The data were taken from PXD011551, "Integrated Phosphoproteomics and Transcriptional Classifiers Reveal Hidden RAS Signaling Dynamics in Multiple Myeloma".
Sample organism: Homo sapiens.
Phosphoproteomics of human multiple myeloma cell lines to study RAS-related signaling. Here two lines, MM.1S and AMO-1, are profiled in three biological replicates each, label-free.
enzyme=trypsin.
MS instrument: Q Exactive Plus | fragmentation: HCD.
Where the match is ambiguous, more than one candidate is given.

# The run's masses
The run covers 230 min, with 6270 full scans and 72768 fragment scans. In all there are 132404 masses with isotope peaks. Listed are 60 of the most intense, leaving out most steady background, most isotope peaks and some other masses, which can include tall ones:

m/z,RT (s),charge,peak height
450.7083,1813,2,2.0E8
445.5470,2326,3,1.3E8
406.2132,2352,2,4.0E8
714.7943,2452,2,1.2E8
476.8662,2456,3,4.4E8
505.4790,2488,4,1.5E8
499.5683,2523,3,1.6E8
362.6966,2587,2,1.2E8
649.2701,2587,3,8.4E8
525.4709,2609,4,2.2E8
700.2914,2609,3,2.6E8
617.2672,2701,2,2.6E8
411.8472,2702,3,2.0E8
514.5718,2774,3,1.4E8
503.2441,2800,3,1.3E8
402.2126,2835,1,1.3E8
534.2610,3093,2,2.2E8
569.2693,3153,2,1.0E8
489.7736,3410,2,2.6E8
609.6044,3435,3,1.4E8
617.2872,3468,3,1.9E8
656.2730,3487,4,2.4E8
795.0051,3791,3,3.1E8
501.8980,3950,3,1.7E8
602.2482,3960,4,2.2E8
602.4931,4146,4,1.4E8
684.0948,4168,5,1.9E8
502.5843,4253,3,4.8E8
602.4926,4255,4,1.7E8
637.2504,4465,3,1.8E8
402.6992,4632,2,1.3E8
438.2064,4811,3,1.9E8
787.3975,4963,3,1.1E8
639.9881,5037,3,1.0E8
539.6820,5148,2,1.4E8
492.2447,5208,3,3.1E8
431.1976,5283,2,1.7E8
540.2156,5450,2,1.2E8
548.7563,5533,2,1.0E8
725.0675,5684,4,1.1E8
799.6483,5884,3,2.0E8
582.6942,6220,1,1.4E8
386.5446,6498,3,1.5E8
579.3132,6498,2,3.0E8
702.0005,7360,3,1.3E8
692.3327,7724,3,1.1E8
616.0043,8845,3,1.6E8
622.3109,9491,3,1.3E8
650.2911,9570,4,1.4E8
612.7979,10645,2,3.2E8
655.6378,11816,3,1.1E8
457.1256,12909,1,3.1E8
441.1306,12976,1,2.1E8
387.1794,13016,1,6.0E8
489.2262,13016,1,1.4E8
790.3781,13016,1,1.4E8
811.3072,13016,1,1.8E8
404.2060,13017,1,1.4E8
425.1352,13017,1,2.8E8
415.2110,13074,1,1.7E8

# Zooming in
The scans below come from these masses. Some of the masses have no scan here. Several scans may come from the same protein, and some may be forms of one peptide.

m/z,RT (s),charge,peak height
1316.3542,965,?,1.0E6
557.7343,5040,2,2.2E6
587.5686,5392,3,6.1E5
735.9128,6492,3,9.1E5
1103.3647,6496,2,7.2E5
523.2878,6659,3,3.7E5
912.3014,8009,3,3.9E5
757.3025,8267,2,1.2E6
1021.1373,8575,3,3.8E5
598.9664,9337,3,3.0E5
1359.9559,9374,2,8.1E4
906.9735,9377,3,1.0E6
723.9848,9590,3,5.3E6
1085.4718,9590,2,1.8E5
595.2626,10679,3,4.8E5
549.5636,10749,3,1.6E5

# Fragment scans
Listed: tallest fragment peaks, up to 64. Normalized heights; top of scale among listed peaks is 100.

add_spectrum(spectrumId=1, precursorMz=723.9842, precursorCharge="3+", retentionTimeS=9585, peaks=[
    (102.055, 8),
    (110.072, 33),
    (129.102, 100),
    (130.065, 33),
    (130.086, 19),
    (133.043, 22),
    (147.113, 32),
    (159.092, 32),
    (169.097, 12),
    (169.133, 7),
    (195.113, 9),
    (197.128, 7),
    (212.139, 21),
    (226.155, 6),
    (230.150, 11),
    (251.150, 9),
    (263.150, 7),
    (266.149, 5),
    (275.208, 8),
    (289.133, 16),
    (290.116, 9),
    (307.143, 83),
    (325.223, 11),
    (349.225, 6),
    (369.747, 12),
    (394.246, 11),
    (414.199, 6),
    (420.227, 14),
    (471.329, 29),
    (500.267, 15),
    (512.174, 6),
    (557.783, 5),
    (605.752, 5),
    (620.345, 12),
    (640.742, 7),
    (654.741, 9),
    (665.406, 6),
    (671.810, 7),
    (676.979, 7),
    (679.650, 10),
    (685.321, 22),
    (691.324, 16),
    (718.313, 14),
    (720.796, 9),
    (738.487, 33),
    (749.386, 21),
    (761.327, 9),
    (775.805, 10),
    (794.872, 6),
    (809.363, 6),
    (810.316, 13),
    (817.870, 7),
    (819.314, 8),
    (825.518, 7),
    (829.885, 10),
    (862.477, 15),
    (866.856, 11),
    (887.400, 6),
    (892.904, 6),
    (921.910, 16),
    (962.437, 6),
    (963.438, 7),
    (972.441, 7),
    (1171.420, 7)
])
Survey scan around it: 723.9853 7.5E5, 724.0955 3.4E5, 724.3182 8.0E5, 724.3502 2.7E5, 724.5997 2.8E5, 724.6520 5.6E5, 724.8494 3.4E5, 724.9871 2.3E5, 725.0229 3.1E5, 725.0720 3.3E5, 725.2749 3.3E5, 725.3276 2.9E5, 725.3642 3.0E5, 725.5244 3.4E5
Ions assigned: 147.113: y1 +K, 307.143: y2 +C[+57.0215], 420.227: y3 +I, 620.345: y5 +SL, 749.386: y6 +E, 862.477: y7 +L, 500.267: y8++ +H, 557.783: y9++ +D, 829.885: y14++, 887.400: y15++ +D, 230.150: b2 +KT, 512.174: b4 +S[+79.9663]D, 1171.420: b10, 654.741: b11++ +H, 775.805: b13++ +LE, 819.314: b14++ +S, 129.102: y1-H2O, 130.086: y1-NH3, 289.133: y2-H2O, 290.116: y2-NH3, 921.910: y16-H3PO4++, 972.441: y17-H3PO4++, 212.139: b2-H2O, 414.199: b4-H3PO4, 605.752: b11-H3PO4++, 810.316: b14-H2O++, 866.856: b15-H2O++, 963.438: b17-H3PO4++, 691.324: p-H3PO4+++, 718.313: p-NH3+++, 251.150: int(HL), 102.055: immonium E, 110.072: immonium H, 133.043: immonium C(cam)
Proposed sequence: KTS[+79.9663]DANETEDHLESLIC[+57.0215]K [almost certain, 98%]

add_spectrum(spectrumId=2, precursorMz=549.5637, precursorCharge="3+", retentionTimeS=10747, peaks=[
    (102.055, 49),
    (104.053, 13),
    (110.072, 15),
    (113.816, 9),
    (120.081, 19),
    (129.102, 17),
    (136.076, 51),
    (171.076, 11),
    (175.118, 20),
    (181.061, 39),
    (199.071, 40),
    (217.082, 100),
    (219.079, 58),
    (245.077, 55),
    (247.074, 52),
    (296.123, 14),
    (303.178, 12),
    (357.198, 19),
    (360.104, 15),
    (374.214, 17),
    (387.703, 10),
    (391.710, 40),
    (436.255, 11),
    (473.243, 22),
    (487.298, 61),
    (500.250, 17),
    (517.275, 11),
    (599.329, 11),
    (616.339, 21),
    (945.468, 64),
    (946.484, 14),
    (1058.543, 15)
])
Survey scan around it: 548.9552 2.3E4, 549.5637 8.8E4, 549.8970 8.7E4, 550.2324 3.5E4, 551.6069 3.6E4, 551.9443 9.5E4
Ions assigned: 175.118: y1 +R, 303.178: y2 +Q, 374.214: y3 +A, 487.298: y4 +L, 616.339: y5 +E, 357.198: y6++ +P, 245.077: b2 +DE, 360.104: b3 +D, 391.710: y7-H3PO4++, 945.468: y8-H3PO4, 473.243: y8-H3PO4++, 217.082: a2, 219.079: int(DM-CO), 247.074: int(DM), 102.055: immonium E, 104.053: immonium M, 136.076: immonium Y
Proposed sequence: DEDMLYS[+79.9663]PELAQR [almost certain, 99%]

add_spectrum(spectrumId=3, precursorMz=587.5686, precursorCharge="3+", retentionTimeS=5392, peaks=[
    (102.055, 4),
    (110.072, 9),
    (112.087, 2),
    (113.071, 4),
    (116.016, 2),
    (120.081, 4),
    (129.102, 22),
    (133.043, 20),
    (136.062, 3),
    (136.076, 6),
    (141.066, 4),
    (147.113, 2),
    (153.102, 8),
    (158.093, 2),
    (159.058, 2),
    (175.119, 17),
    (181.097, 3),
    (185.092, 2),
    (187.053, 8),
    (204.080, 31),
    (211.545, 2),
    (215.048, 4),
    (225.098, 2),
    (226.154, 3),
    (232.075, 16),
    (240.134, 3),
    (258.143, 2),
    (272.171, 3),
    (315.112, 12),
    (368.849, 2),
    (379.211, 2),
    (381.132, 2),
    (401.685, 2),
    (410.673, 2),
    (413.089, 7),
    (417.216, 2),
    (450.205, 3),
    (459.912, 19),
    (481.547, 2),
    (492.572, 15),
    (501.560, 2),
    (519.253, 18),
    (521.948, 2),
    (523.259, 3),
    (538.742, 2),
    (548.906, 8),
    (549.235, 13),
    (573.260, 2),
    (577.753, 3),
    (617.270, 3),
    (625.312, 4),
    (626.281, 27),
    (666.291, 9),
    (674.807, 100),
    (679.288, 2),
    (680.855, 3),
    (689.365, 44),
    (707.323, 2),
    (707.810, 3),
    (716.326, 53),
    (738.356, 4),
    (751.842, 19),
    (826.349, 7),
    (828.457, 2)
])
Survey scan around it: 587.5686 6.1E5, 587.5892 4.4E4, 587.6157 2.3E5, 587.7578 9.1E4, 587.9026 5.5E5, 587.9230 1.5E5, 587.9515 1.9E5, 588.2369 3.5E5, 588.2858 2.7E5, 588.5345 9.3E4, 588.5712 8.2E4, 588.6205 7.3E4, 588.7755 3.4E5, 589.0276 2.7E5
Ions assigned: 175.119: y1 +R, 519.253: y5, 679.288: y6 +C[+57.0215], 826.349: y7 +F, 577.753: y10++ +RGD, 626.281: y11++ +P, 674.807: y12++ +P, 450.205: y12+++, 232.075: b2 +C[+57.0215]A, 413.089: b3 +T[+79.9663], 158.093: y1-NH3, 617.270: y11-H2O++, 666.291: y12-NH3++, 716.326: y13-H3PO4++, 751.842: y14-H3PO4++, 315.112: b3-H3PO4, 133.043: a1, 204.080: a2, 523.259: int(PPRGD), 102.055: immonium E, 112.087: immonium R-NH3, 120.081: immonium F
Proposed sequence: C[+57.0215]AT[+79.9663]PPRGDFC[+57.0215]GGTER [almost certain, 99%]

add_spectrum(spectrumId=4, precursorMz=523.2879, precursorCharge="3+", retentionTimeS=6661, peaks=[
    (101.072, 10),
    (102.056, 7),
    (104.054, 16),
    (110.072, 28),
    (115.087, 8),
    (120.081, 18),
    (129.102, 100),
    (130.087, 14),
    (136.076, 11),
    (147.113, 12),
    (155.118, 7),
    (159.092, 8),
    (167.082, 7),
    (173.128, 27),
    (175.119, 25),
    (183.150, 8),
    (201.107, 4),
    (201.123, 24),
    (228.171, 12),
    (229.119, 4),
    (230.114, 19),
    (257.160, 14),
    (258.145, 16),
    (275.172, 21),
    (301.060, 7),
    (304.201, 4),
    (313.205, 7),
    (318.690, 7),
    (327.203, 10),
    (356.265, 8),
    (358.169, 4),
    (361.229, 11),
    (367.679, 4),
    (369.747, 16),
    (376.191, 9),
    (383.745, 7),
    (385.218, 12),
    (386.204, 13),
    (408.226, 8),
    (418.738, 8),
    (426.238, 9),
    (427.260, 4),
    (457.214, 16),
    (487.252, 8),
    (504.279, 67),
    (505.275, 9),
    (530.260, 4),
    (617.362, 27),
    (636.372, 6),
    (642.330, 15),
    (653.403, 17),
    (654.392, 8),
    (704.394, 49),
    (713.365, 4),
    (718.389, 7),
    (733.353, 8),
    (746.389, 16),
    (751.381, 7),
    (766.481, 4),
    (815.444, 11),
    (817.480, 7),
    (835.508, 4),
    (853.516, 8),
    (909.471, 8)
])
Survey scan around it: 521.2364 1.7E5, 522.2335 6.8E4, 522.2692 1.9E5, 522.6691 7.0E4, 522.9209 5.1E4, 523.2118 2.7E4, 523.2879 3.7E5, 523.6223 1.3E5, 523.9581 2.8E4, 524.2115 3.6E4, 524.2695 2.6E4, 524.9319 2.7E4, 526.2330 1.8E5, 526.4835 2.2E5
Ions assigned: 147.113: y1 +K, 275.172: y2 +Q, 504.279: y4 +TQ, 617.362: y5 +I, 704.394: y6 +S, 817.480: y7 +L, 228.171: b2 +KV, 356.265: b3 +K, 751.381: b6 +S[+79.9663]LD, 376.191: b6++, 129.102: y1-H2O, 130.087: y1-NH3, 257.160: y2-H2O, 258.145: y2-NH3, 385.218: y3-H2O, 386.204: y3-NH3, 487.252: y4-NH3, 653.403: b6-H3PO4, 327.203: b6-H3PO4++, 367.679: b6-NH3++, 766.481: b7-H3PO4, 383.745: b7-H3PO4++, 853.516: b8-H3PO4, 427.260: b8-H3PO4++, 358.169: int(TQQ), 101.072: immonium Q
Proposed sequence: KVKS[+79.9663]LDLSITQQK [almost certain, 99%]

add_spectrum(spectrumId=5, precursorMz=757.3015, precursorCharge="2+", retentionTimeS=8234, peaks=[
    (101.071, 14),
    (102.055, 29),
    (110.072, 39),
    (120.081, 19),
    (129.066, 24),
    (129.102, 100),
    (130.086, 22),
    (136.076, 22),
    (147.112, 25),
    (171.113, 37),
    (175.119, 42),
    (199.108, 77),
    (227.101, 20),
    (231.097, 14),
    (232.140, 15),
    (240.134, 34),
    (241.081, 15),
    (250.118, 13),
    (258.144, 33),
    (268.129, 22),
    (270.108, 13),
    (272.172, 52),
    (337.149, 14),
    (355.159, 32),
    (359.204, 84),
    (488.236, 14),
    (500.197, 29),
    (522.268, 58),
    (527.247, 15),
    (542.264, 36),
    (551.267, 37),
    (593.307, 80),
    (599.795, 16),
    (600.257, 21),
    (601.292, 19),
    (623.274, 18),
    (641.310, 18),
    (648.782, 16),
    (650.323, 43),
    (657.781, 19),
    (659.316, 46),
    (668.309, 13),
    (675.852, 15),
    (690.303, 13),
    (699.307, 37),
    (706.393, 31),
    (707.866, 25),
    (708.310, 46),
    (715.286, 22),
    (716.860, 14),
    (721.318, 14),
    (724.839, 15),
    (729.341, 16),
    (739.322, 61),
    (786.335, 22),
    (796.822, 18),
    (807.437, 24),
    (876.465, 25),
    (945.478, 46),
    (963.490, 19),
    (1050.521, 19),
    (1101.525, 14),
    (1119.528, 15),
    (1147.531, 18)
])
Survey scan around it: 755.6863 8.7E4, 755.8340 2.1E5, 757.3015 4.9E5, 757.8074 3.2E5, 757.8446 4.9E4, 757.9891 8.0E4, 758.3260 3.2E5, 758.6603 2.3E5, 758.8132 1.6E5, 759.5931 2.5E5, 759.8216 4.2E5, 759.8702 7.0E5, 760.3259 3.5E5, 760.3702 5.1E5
Ions assigned: 175.119: y1 +R, 272.172: y2 +P, 359.204: y3 +S, 522.268: y4 +Y, 593.307: y5 +A, 706.393: y6 +L, 807.437: y7 +T, 199.108: b2 +TP, 876.465: y8-H3PO4, 963.490: y9-H3PO4, 1050.521: y10-H3PO4, 268.129: b3-H3PO4, 355.159: b4-H3PO4, 171.113: a2, 708.310: p-H3PO4++, 136.076: immonium Y
Proposed sequence: TPS[+79.9663]SSS[+79.9663]TLAYSPR [more likely than not, 80%]; else TPS[+79.9663]SS[+79.9663]STLAYSPR [less likely, 10%]

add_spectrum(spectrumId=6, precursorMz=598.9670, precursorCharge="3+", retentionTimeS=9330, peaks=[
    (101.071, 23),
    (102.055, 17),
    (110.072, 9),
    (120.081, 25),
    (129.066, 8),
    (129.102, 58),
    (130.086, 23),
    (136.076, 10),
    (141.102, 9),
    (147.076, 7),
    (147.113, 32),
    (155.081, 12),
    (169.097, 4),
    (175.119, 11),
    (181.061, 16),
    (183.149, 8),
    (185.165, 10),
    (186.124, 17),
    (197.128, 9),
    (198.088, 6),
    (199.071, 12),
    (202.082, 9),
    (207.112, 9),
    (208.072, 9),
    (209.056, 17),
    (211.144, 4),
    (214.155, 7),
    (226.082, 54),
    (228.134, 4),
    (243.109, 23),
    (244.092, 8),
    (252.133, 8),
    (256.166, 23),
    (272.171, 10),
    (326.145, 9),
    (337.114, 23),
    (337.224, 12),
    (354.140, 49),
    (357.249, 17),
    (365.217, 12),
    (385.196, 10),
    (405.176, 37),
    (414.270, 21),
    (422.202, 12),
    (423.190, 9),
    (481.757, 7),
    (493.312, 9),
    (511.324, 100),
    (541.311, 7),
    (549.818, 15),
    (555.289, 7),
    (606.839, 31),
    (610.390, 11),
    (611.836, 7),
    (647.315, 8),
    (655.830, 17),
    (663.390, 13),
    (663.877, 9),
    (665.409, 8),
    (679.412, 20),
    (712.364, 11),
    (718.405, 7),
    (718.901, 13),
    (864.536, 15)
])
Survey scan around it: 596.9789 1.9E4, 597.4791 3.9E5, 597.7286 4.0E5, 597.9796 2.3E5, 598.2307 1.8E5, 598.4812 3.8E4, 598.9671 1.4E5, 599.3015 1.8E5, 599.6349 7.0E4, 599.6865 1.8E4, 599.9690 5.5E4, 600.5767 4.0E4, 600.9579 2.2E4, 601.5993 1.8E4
Ions assigned: 147.113: y1 +K, 357.249: y3 +PL, 414.270: y4 +G, 511.324: y5 +P, 256.166: y5++, 610.390: y6 +V, 481.757: y9++ +GKS[+79.9663], 555.289: y10++ +F, 655.830: y12++ +NS, 712.364: y13++ +I, 244.092: b2 +EN, 129.102: y1-H2O, 130.086: y1-NH3, 679.412: y7-H3PO4, 864.536: y9-H3PO4, 549.818: y11-H3PO4++, 606.839: y12-H3PO4++, 647.315: y12-NH3++, 226.082: b2-H2O, 354.140: b3-H2O, 102.055: a1, 155.081: int(PG), 183.149: int(PL-CO), 186.124: int(GK), 197.128: int(VP), 202.082: int(NS), 211.144: int(PL), 228.134: int(IN), 243.109: int(NQ), 252.133: int(PGP), 365.217: int(PGPL), 101.071: immonium Q, 120.081: immonium F
Proposed sequence: ENQINSFGKS[+79.9663]VPGPLK [almost certain, 99%]

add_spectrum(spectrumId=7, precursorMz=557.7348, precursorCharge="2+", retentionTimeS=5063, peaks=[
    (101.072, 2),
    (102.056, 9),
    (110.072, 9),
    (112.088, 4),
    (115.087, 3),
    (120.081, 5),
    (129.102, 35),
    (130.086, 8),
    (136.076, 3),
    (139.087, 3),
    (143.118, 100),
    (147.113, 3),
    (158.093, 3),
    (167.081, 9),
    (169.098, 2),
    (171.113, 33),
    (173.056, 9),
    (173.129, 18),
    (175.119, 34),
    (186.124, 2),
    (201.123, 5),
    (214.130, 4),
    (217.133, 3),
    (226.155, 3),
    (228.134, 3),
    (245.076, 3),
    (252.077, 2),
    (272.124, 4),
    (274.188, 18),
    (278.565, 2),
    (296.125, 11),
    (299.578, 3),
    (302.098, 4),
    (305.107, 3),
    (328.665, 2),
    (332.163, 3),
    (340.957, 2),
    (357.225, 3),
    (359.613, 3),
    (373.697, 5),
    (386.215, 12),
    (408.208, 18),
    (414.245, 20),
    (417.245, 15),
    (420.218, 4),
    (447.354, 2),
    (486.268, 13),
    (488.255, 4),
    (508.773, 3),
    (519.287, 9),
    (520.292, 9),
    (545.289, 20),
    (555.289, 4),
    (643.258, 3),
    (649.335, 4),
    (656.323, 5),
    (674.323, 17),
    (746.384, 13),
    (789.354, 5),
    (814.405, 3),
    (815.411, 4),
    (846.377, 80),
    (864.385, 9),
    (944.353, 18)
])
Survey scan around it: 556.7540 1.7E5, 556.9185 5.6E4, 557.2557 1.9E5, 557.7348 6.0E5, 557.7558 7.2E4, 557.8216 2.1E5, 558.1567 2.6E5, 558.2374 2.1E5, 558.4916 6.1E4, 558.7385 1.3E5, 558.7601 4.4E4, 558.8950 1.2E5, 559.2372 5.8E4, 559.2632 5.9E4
Ions assigned: 175.119: y1 +R, 274.188: y2 +V, 643.258: y5 +MGT[+79.9663], 944.353: y8 +GDE, 171.113: b2 +AV, 228.134: b3 +G, 158.093: y1-NH3, 357.225: y3-H3PO4, 414.245: y4-H3PO4, 545.289: y5-H3PO4, 674.323: y6-H3PO4, 789.354: y7-H3PO4, 846.377: y8-H3PO4, 143.118: a2, 173.056: int(GD), 245.076: int(DE), 272.124: int(VGD), 302.098: int(GDE), 102.056: immonium E, 112.088: immonium R-NH3
Proposed sequence: AVGDEMGT[+79.9663]VR [almost certain, 99%]

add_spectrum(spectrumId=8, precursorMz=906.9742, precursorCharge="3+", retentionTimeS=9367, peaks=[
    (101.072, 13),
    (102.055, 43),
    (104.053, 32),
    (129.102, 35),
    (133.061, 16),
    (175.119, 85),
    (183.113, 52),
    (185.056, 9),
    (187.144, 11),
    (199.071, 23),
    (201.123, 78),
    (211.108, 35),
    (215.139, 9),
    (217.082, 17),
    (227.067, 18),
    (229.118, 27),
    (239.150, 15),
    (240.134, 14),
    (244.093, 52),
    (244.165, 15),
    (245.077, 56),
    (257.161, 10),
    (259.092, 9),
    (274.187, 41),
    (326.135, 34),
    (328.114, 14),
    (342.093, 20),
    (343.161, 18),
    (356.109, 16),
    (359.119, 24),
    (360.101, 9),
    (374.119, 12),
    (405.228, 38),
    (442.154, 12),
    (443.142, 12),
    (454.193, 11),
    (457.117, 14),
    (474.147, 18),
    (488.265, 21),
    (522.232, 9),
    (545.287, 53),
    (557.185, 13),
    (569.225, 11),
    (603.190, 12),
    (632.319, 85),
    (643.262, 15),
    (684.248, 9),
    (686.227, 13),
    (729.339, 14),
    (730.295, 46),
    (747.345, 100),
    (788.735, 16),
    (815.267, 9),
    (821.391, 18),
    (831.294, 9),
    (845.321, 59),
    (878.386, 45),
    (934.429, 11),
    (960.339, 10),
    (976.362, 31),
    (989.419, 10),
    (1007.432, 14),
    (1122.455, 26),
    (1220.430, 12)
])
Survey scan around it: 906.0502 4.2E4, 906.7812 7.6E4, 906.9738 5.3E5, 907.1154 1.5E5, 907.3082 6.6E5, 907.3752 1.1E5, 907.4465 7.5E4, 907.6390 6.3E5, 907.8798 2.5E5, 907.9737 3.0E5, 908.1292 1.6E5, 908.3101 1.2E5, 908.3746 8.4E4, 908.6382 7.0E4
Ions assigned: 175.119: y1 +R, 274.187: y2 +V, 405.228: y3 +M, 643.262: y5 +GT[+79.9663], 730.295: y6 +S, 845.321: y7 +D, 976.362: y8 +M, 1220.430: y10 +DE, 229.118: b2 +EV, 831.294: b7, 960.339: b8 +E, 257.161: y2-NH3, 488.265: y4-H3PO4, 545.287: y5-H3PO4, 632.319: y6-H3PO4, 747.345: y7-H3PO4, 878.386: y8-H3PO4, 1007.432: y9-H3PO4, 1122.455: y10-H3PO4, 211.108: b2-H2O, 326.135: b3-H2O, 454.193: b4-H2O, 569.225: b5-H2O, 684.248: b6-H2O, 102.055: a1, 201.123: a2, 217.082: int(DE-CO), 227.067: int(DE-H2O), 244.093: int(DQ), 245.077: int(DE), 259.092: int(EE), 342.093: int(DDE-H2O), 343.161: int(VDQ), 356.109: int(DEE-H2O), 359.119: int(DQD), 360.101: int(DDE), 374.119: int(DEE), 457.117: int(SGT[+79.9663]M), 474.147: int(DQDD), 101.072: immonium Q, 104.053: immonium M
Proposed sequence: EVDQDDEENS[+79.9663]EEDEMDSGT[+79.9663]MVR [almost certain, 99%]

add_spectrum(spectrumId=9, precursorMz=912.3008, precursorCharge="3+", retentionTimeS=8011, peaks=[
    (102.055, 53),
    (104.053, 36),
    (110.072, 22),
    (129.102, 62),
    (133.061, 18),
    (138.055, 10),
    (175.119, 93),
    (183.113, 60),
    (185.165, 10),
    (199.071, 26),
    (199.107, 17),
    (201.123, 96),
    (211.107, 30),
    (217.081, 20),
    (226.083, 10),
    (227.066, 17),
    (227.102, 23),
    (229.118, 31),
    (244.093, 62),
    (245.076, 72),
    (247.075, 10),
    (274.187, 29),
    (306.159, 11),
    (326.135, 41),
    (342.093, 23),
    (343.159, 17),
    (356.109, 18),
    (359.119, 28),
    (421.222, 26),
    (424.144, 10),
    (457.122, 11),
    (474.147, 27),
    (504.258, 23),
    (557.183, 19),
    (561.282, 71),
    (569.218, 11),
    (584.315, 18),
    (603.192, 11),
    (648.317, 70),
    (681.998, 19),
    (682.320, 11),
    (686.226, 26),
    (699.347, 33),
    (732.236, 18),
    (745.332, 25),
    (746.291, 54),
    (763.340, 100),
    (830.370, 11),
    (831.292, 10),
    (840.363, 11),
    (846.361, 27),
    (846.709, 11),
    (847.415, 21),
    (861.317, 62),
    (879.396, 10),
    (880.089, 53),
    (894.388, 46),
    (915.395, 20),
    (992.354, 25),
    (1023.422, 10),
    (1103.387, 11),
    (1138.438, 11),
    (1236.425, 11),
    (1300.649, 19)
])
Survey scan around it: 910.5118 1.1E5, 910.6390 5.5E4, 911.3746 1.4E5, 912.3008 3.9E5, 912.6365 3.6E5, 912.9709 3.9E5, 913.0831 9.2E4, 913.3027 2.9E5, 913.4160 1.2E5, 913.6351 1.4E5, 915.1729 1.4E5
Relative to scan 8, this peptide measures about 15.98 Da heavier. The peaks in common include that scan's b2, b7, y1 and y2. Moved by the same mass: that scan's y6 to 746.291, y7 to 861.317, y8 to 992.354, y10 to 1236.425.
Ions assigned: 175.119: y1 +R, 274.187: y2 +V, 421.222: y3 +M[+15.9949], 746.291: y6 +SGT[+79.9663], 861.317: y7 +D, 992.354: y8 +M, 1236.425: y10 +DE, 229.118: b2 +EV, 831.292: b7, 504.258: y4-H3PO4, 561.282: y5-H3PO4, 648.317: y6-H3PO4, 763.340: y7-H3PO4, 894.388: y8-H3PO4, 1023.422: y9-H3PO4, 1103.387: y9-H2O, 1138.438: y10-H3PO4, 211.107: b2-H2O, 326.135: b3-H2O, 569.218: b5-H2O, 102.055: a1, 201.123: a2, 217.081: int(DE-CO), 227.066: int(DE-H2O), 244.093: int(DQ), 245.076: int(DE), 247.075: int(MD), 343.159: int(VDQ), 359.119: int(DQD), 474.147: int(DQDD), 104.053: immonium M
Proposed sequence: EVDQDDEENS[+79.9663]EEDEMDSGT[+79.9663]M[+15.9949]VR [almost certain, 98%]

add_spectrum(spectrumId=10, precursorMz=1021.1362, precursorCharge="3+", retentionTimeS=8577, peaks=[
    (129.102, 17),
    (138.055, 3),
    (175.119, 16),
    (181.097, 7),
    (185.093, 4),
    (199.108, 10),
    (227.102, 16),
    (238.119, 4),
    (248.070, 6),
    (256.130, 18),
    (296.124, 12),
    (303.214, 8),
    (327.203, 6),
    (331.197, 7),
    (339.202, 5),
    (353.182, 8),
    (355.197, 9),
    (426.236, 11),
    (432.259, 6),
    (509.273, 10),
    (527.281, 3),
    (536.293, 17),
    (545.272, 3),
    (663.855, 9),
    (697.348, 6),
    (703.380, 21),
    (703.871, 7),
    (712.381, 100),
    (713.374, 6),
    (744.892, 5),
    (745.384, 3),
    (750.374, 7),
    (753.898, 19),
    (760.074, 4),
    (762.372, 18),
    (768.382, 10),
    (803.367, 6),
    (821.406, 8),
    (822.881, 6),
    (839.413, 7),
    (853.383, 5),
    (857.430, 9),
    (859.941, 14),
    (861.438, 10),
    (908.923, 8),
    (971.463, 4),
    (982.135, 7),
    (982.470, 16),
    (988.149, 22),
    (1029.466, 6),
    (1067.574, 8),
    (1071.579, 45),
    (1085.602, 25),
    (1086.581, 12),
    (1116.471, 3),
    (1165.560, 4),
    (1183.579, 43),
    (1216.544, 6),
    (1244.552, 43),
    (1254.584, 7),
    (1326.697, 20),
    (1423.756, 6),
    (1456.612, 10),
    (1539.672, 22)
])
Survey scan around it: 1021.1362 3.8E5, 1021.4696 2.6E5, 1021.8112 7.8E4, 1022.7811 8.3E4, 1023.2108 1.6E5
Ions assigned: 175.119: y1 +R, 303.214: y2 +K, 432.259: y3 +E, 762.372: y6 +SQD, 861.438: y7 +V, 1071.579: y9 +PL, 536.293: y9++, 1326.697: y12 +PGT, 663.855: y12++, 1423.756: y13 +P, 712.381: y13++, 908.923: y16++ +PDT[+79.9663], 803.367: b6, 1029.466: b8 +PE, 1244.552: b10 +SQ, 527.281: y9-H2O++, 703.380: y13-H2O++, 703.871: y13-NH3++, 753.898: y14-H3PO4++, 859.941: y16-H3PO4++, 1539.672: b13-H3PO4, 988.149: p-H3PO4+++, 181.097: int(TP-H2O), 199.108: int(TP), 227.102: int(PE), 238.119: int(PGT-H2O), 256.130: int(PGT), 353.182: int(PPGT)
Proposed sequence: WEETRTPESQPDT[+79.9663]PPGTPLVSQDEKR as its M+1 isotope [highly likely, 90%]

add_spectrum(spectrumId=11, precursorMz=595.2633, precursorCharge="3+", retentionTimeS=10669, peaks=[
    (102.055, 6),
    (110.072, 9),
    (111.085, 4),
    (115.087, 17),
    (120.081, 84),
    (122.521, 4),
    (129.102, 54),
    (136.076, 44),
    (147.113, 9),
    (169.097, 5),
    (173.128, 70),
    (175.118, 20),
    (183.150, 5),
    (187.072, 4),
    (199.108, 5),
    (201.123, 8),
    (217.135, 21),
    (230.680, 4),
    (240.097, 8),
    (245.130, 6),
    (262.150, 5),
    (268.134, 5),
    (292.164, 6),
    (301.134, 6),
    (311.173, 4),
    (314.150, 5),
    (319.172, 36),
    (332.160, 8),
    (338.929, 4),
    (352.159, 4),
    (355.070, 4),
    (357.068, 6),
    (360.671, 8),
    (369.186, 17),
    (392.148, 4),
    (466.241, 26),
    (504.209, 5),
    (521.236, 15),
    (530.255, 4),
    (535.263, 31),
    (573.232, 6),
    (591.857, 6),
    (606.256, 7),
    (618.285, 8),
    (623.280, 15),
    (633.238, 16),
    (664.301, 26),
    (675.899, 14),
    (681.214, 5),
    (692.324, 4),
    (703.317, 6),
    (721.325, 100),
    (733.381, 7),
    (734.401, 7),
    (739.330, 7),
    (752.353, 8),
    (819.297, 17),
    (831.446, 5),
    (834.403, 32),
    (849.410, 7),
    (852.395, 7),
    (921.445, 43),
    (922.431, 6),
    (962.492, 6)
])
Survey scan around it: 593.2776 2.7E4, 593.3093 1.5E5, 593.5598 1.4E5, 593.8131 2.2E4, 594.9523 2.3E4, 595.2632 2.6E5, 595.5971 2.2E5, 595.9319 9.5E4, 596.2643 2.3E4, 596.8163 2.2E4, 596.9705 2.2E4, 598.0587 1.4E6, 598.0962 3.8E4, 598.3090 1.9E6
Ions assigned: 175.118: y1 +R, 262.150: y2 +S, 319.172: y3 +G, 466.241: y4 +F, 633.238: y5 +S[+79.9663], 819.297: y7 +GE, 292.164: b2 +YK, 521.236: b4 +DN, 618.285: b5 +P, 852.395: b7 +FS, 535.263: y5-H3PO4, 268.134: y5-H3PO4++, 664.301: y6-H3PO4, 721.325: y7-H3PO4, 834.403: y8-H3PO4, 921.445: y9-H3PO4, 623.280: y11-H2O++, 504.209: b4-NH3, 301.134: b5-NH3++, 173.128: int(SL-CO), 187.072: int(GE), 201.123: int(SL), 217.135: int(PF-CO), 245.130: int(PF), 314.150: int(PFS-H2O), 332.160: int(PFS), 102.055: immonium E, 120.081: immonium F, 136.076: immonium Y
Proposed sequence: YKDNPFSLGES[+79.9663]FGSR [almost certain, 99%]

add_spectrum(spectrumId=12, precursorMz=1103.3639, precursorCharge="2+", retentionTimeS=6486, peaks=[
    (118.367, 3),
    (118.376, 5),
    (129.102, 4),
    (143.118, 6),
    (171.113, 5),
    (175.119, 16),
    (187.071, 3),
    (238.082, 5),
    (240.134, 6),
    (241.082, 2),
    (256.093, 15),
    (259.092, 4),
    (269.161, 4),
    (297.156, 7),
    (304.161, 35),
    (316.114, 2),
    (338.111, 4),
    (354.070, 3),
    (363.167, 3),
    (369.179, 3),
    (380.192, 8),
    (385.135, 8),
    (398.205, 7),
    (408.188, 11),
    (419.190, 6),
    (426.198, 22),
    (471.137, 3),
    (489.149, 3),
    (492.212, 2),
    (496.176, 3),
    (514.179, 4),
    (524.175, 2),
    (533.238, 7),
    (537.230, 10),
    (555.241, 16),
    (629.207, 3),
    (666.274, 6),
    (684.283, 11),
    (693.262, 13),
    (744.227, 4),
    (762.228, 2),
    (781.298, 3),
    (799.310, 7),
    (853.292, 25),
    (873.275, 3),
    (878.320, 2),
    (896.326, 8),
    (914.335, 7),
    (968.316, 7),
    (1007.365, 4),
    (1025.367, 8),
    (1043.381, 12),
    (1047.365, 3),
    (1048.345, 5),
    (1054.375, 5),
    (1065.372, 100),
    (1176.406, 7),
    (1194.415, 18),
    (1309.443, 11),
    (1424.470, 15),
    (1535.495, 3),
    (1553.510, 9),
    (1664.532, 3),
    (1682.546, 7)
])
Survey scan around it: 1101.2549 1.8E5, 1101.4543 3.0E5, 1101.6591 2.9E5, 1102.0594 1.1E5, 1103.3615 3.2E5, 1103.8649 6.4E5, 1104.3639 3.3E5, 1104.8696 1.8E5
Ions assigned: 175.119: y1 +R, 304.161: y2 +E, 419.190: y3 +D, 693.262: y5 +C[+57.0215]N, 853.292: y6 +C[+57.0215], 968.316: y7 +D, 1065.372: y8 +P, 1194.415: y9 +E, 1309.443: y10 +D, 1424.470: y11 +D, 1553.510: y12 +E, 1682.546: y13 +E, 171.113: b2 +GL, 338.111: b3 +S[+79.9663], 524.175: b5 +GE, 1047.365: y8-H2O, 1048.345: y8-NH3, 1176.406: y9-H2O, 1535.495: y12-H2O, 1664.532: y13-H2O, 240.134: b3-H3PO4, 297.156: b4-H3PO4, 426.198: b5-H3PO4, 555.241: b6-H3PO4, 684.283: b7-H3PO4, 799.310: b8-H3PO4, 914.335: b9-H3PO4, 1043.381: b10-H3PO4, 143.118: a2, 496.176: a5, 1054.375: p-H3PO4++, 187.071: int(GE), 241.082: int(EE-H2O), 259.092: int(EE), 316.114: int(GEE), 354.070: int(S[+79.9663]GE), 489.149: int(EEDD)
Proposed sequence: GLS[+79.9663]GEEEDDEPDC[+57.0215]C[+57.0215]NDER [almost certain, 99%]

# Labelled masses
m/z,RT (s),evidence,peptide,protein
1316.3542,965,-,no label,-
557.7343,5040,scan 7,AVGDEMGT[+79.9663]VR,STK4
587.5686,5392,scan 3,C[+57.0215]AT[+79.9663]PPRGDFC[+57.0215]GGTER,OIP5
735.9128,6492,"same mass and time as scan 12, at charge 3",GLS[+79.9663]GEEEDDEPDC[+57.0215]C[+57.0215]NDER,DHX57
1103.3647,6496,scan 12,GLS[+79.9663]GEEEDDEPDC[+57.0215]C[+57.0215]NDER,DHX57
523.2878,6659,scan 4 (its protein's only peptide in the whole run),KVKS[+79.9663]LDLSITQQK,TESPA1 (rests on one peptide)
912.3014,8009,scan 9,EVDQDDEENS[+79.9663]EEDEMDSGT[+79.9663]M[+15.9949]VR,STK4
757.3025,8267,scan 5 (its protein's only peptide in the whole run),TPS[+79.9663]SSS[+79.9663]TLAYSPR (site uncertain),TRAF7 (rests on one peptide)
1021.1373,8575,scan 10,WEETRTPESQPDT[+79.9663]PPGTPLVSQDEKR as its M+1 isotope,PNKP
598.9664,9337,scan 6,ENQINSFGKS[+79.9663]VPGPLK,STK4
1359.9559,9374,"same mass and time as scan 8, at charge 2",EVDQDDEENS[+79.9663]EEDEMDSGT[+79.9663]MVR,STK4
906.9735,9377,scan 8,EVDQDDEENS[+79.9663]EEDEMDSGT[+79.9663]MVR,STK4
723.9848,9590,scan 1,KTS[+79.9663]DANETEDHLESLIC[+57.0215]K,NCBP1
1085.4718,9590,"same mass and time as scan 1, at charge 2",KTS[+79.9663]DANETEDHLESLIC[+57.0215]K,NCBP1
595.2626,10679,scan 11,YKDNPFSLGES[+79.9663]FGSR,ARFGAP2
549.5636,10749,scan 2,DEDMLYS[+79.9663]PELAQR,WBP11

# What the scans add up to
- Scans 6, 7, 8 and 9: 3 peptides of Serine/threonine-protein kinase 4 (STK4, Q13043). These scans cover residues 311-342 and 405-420 of its 487 residues.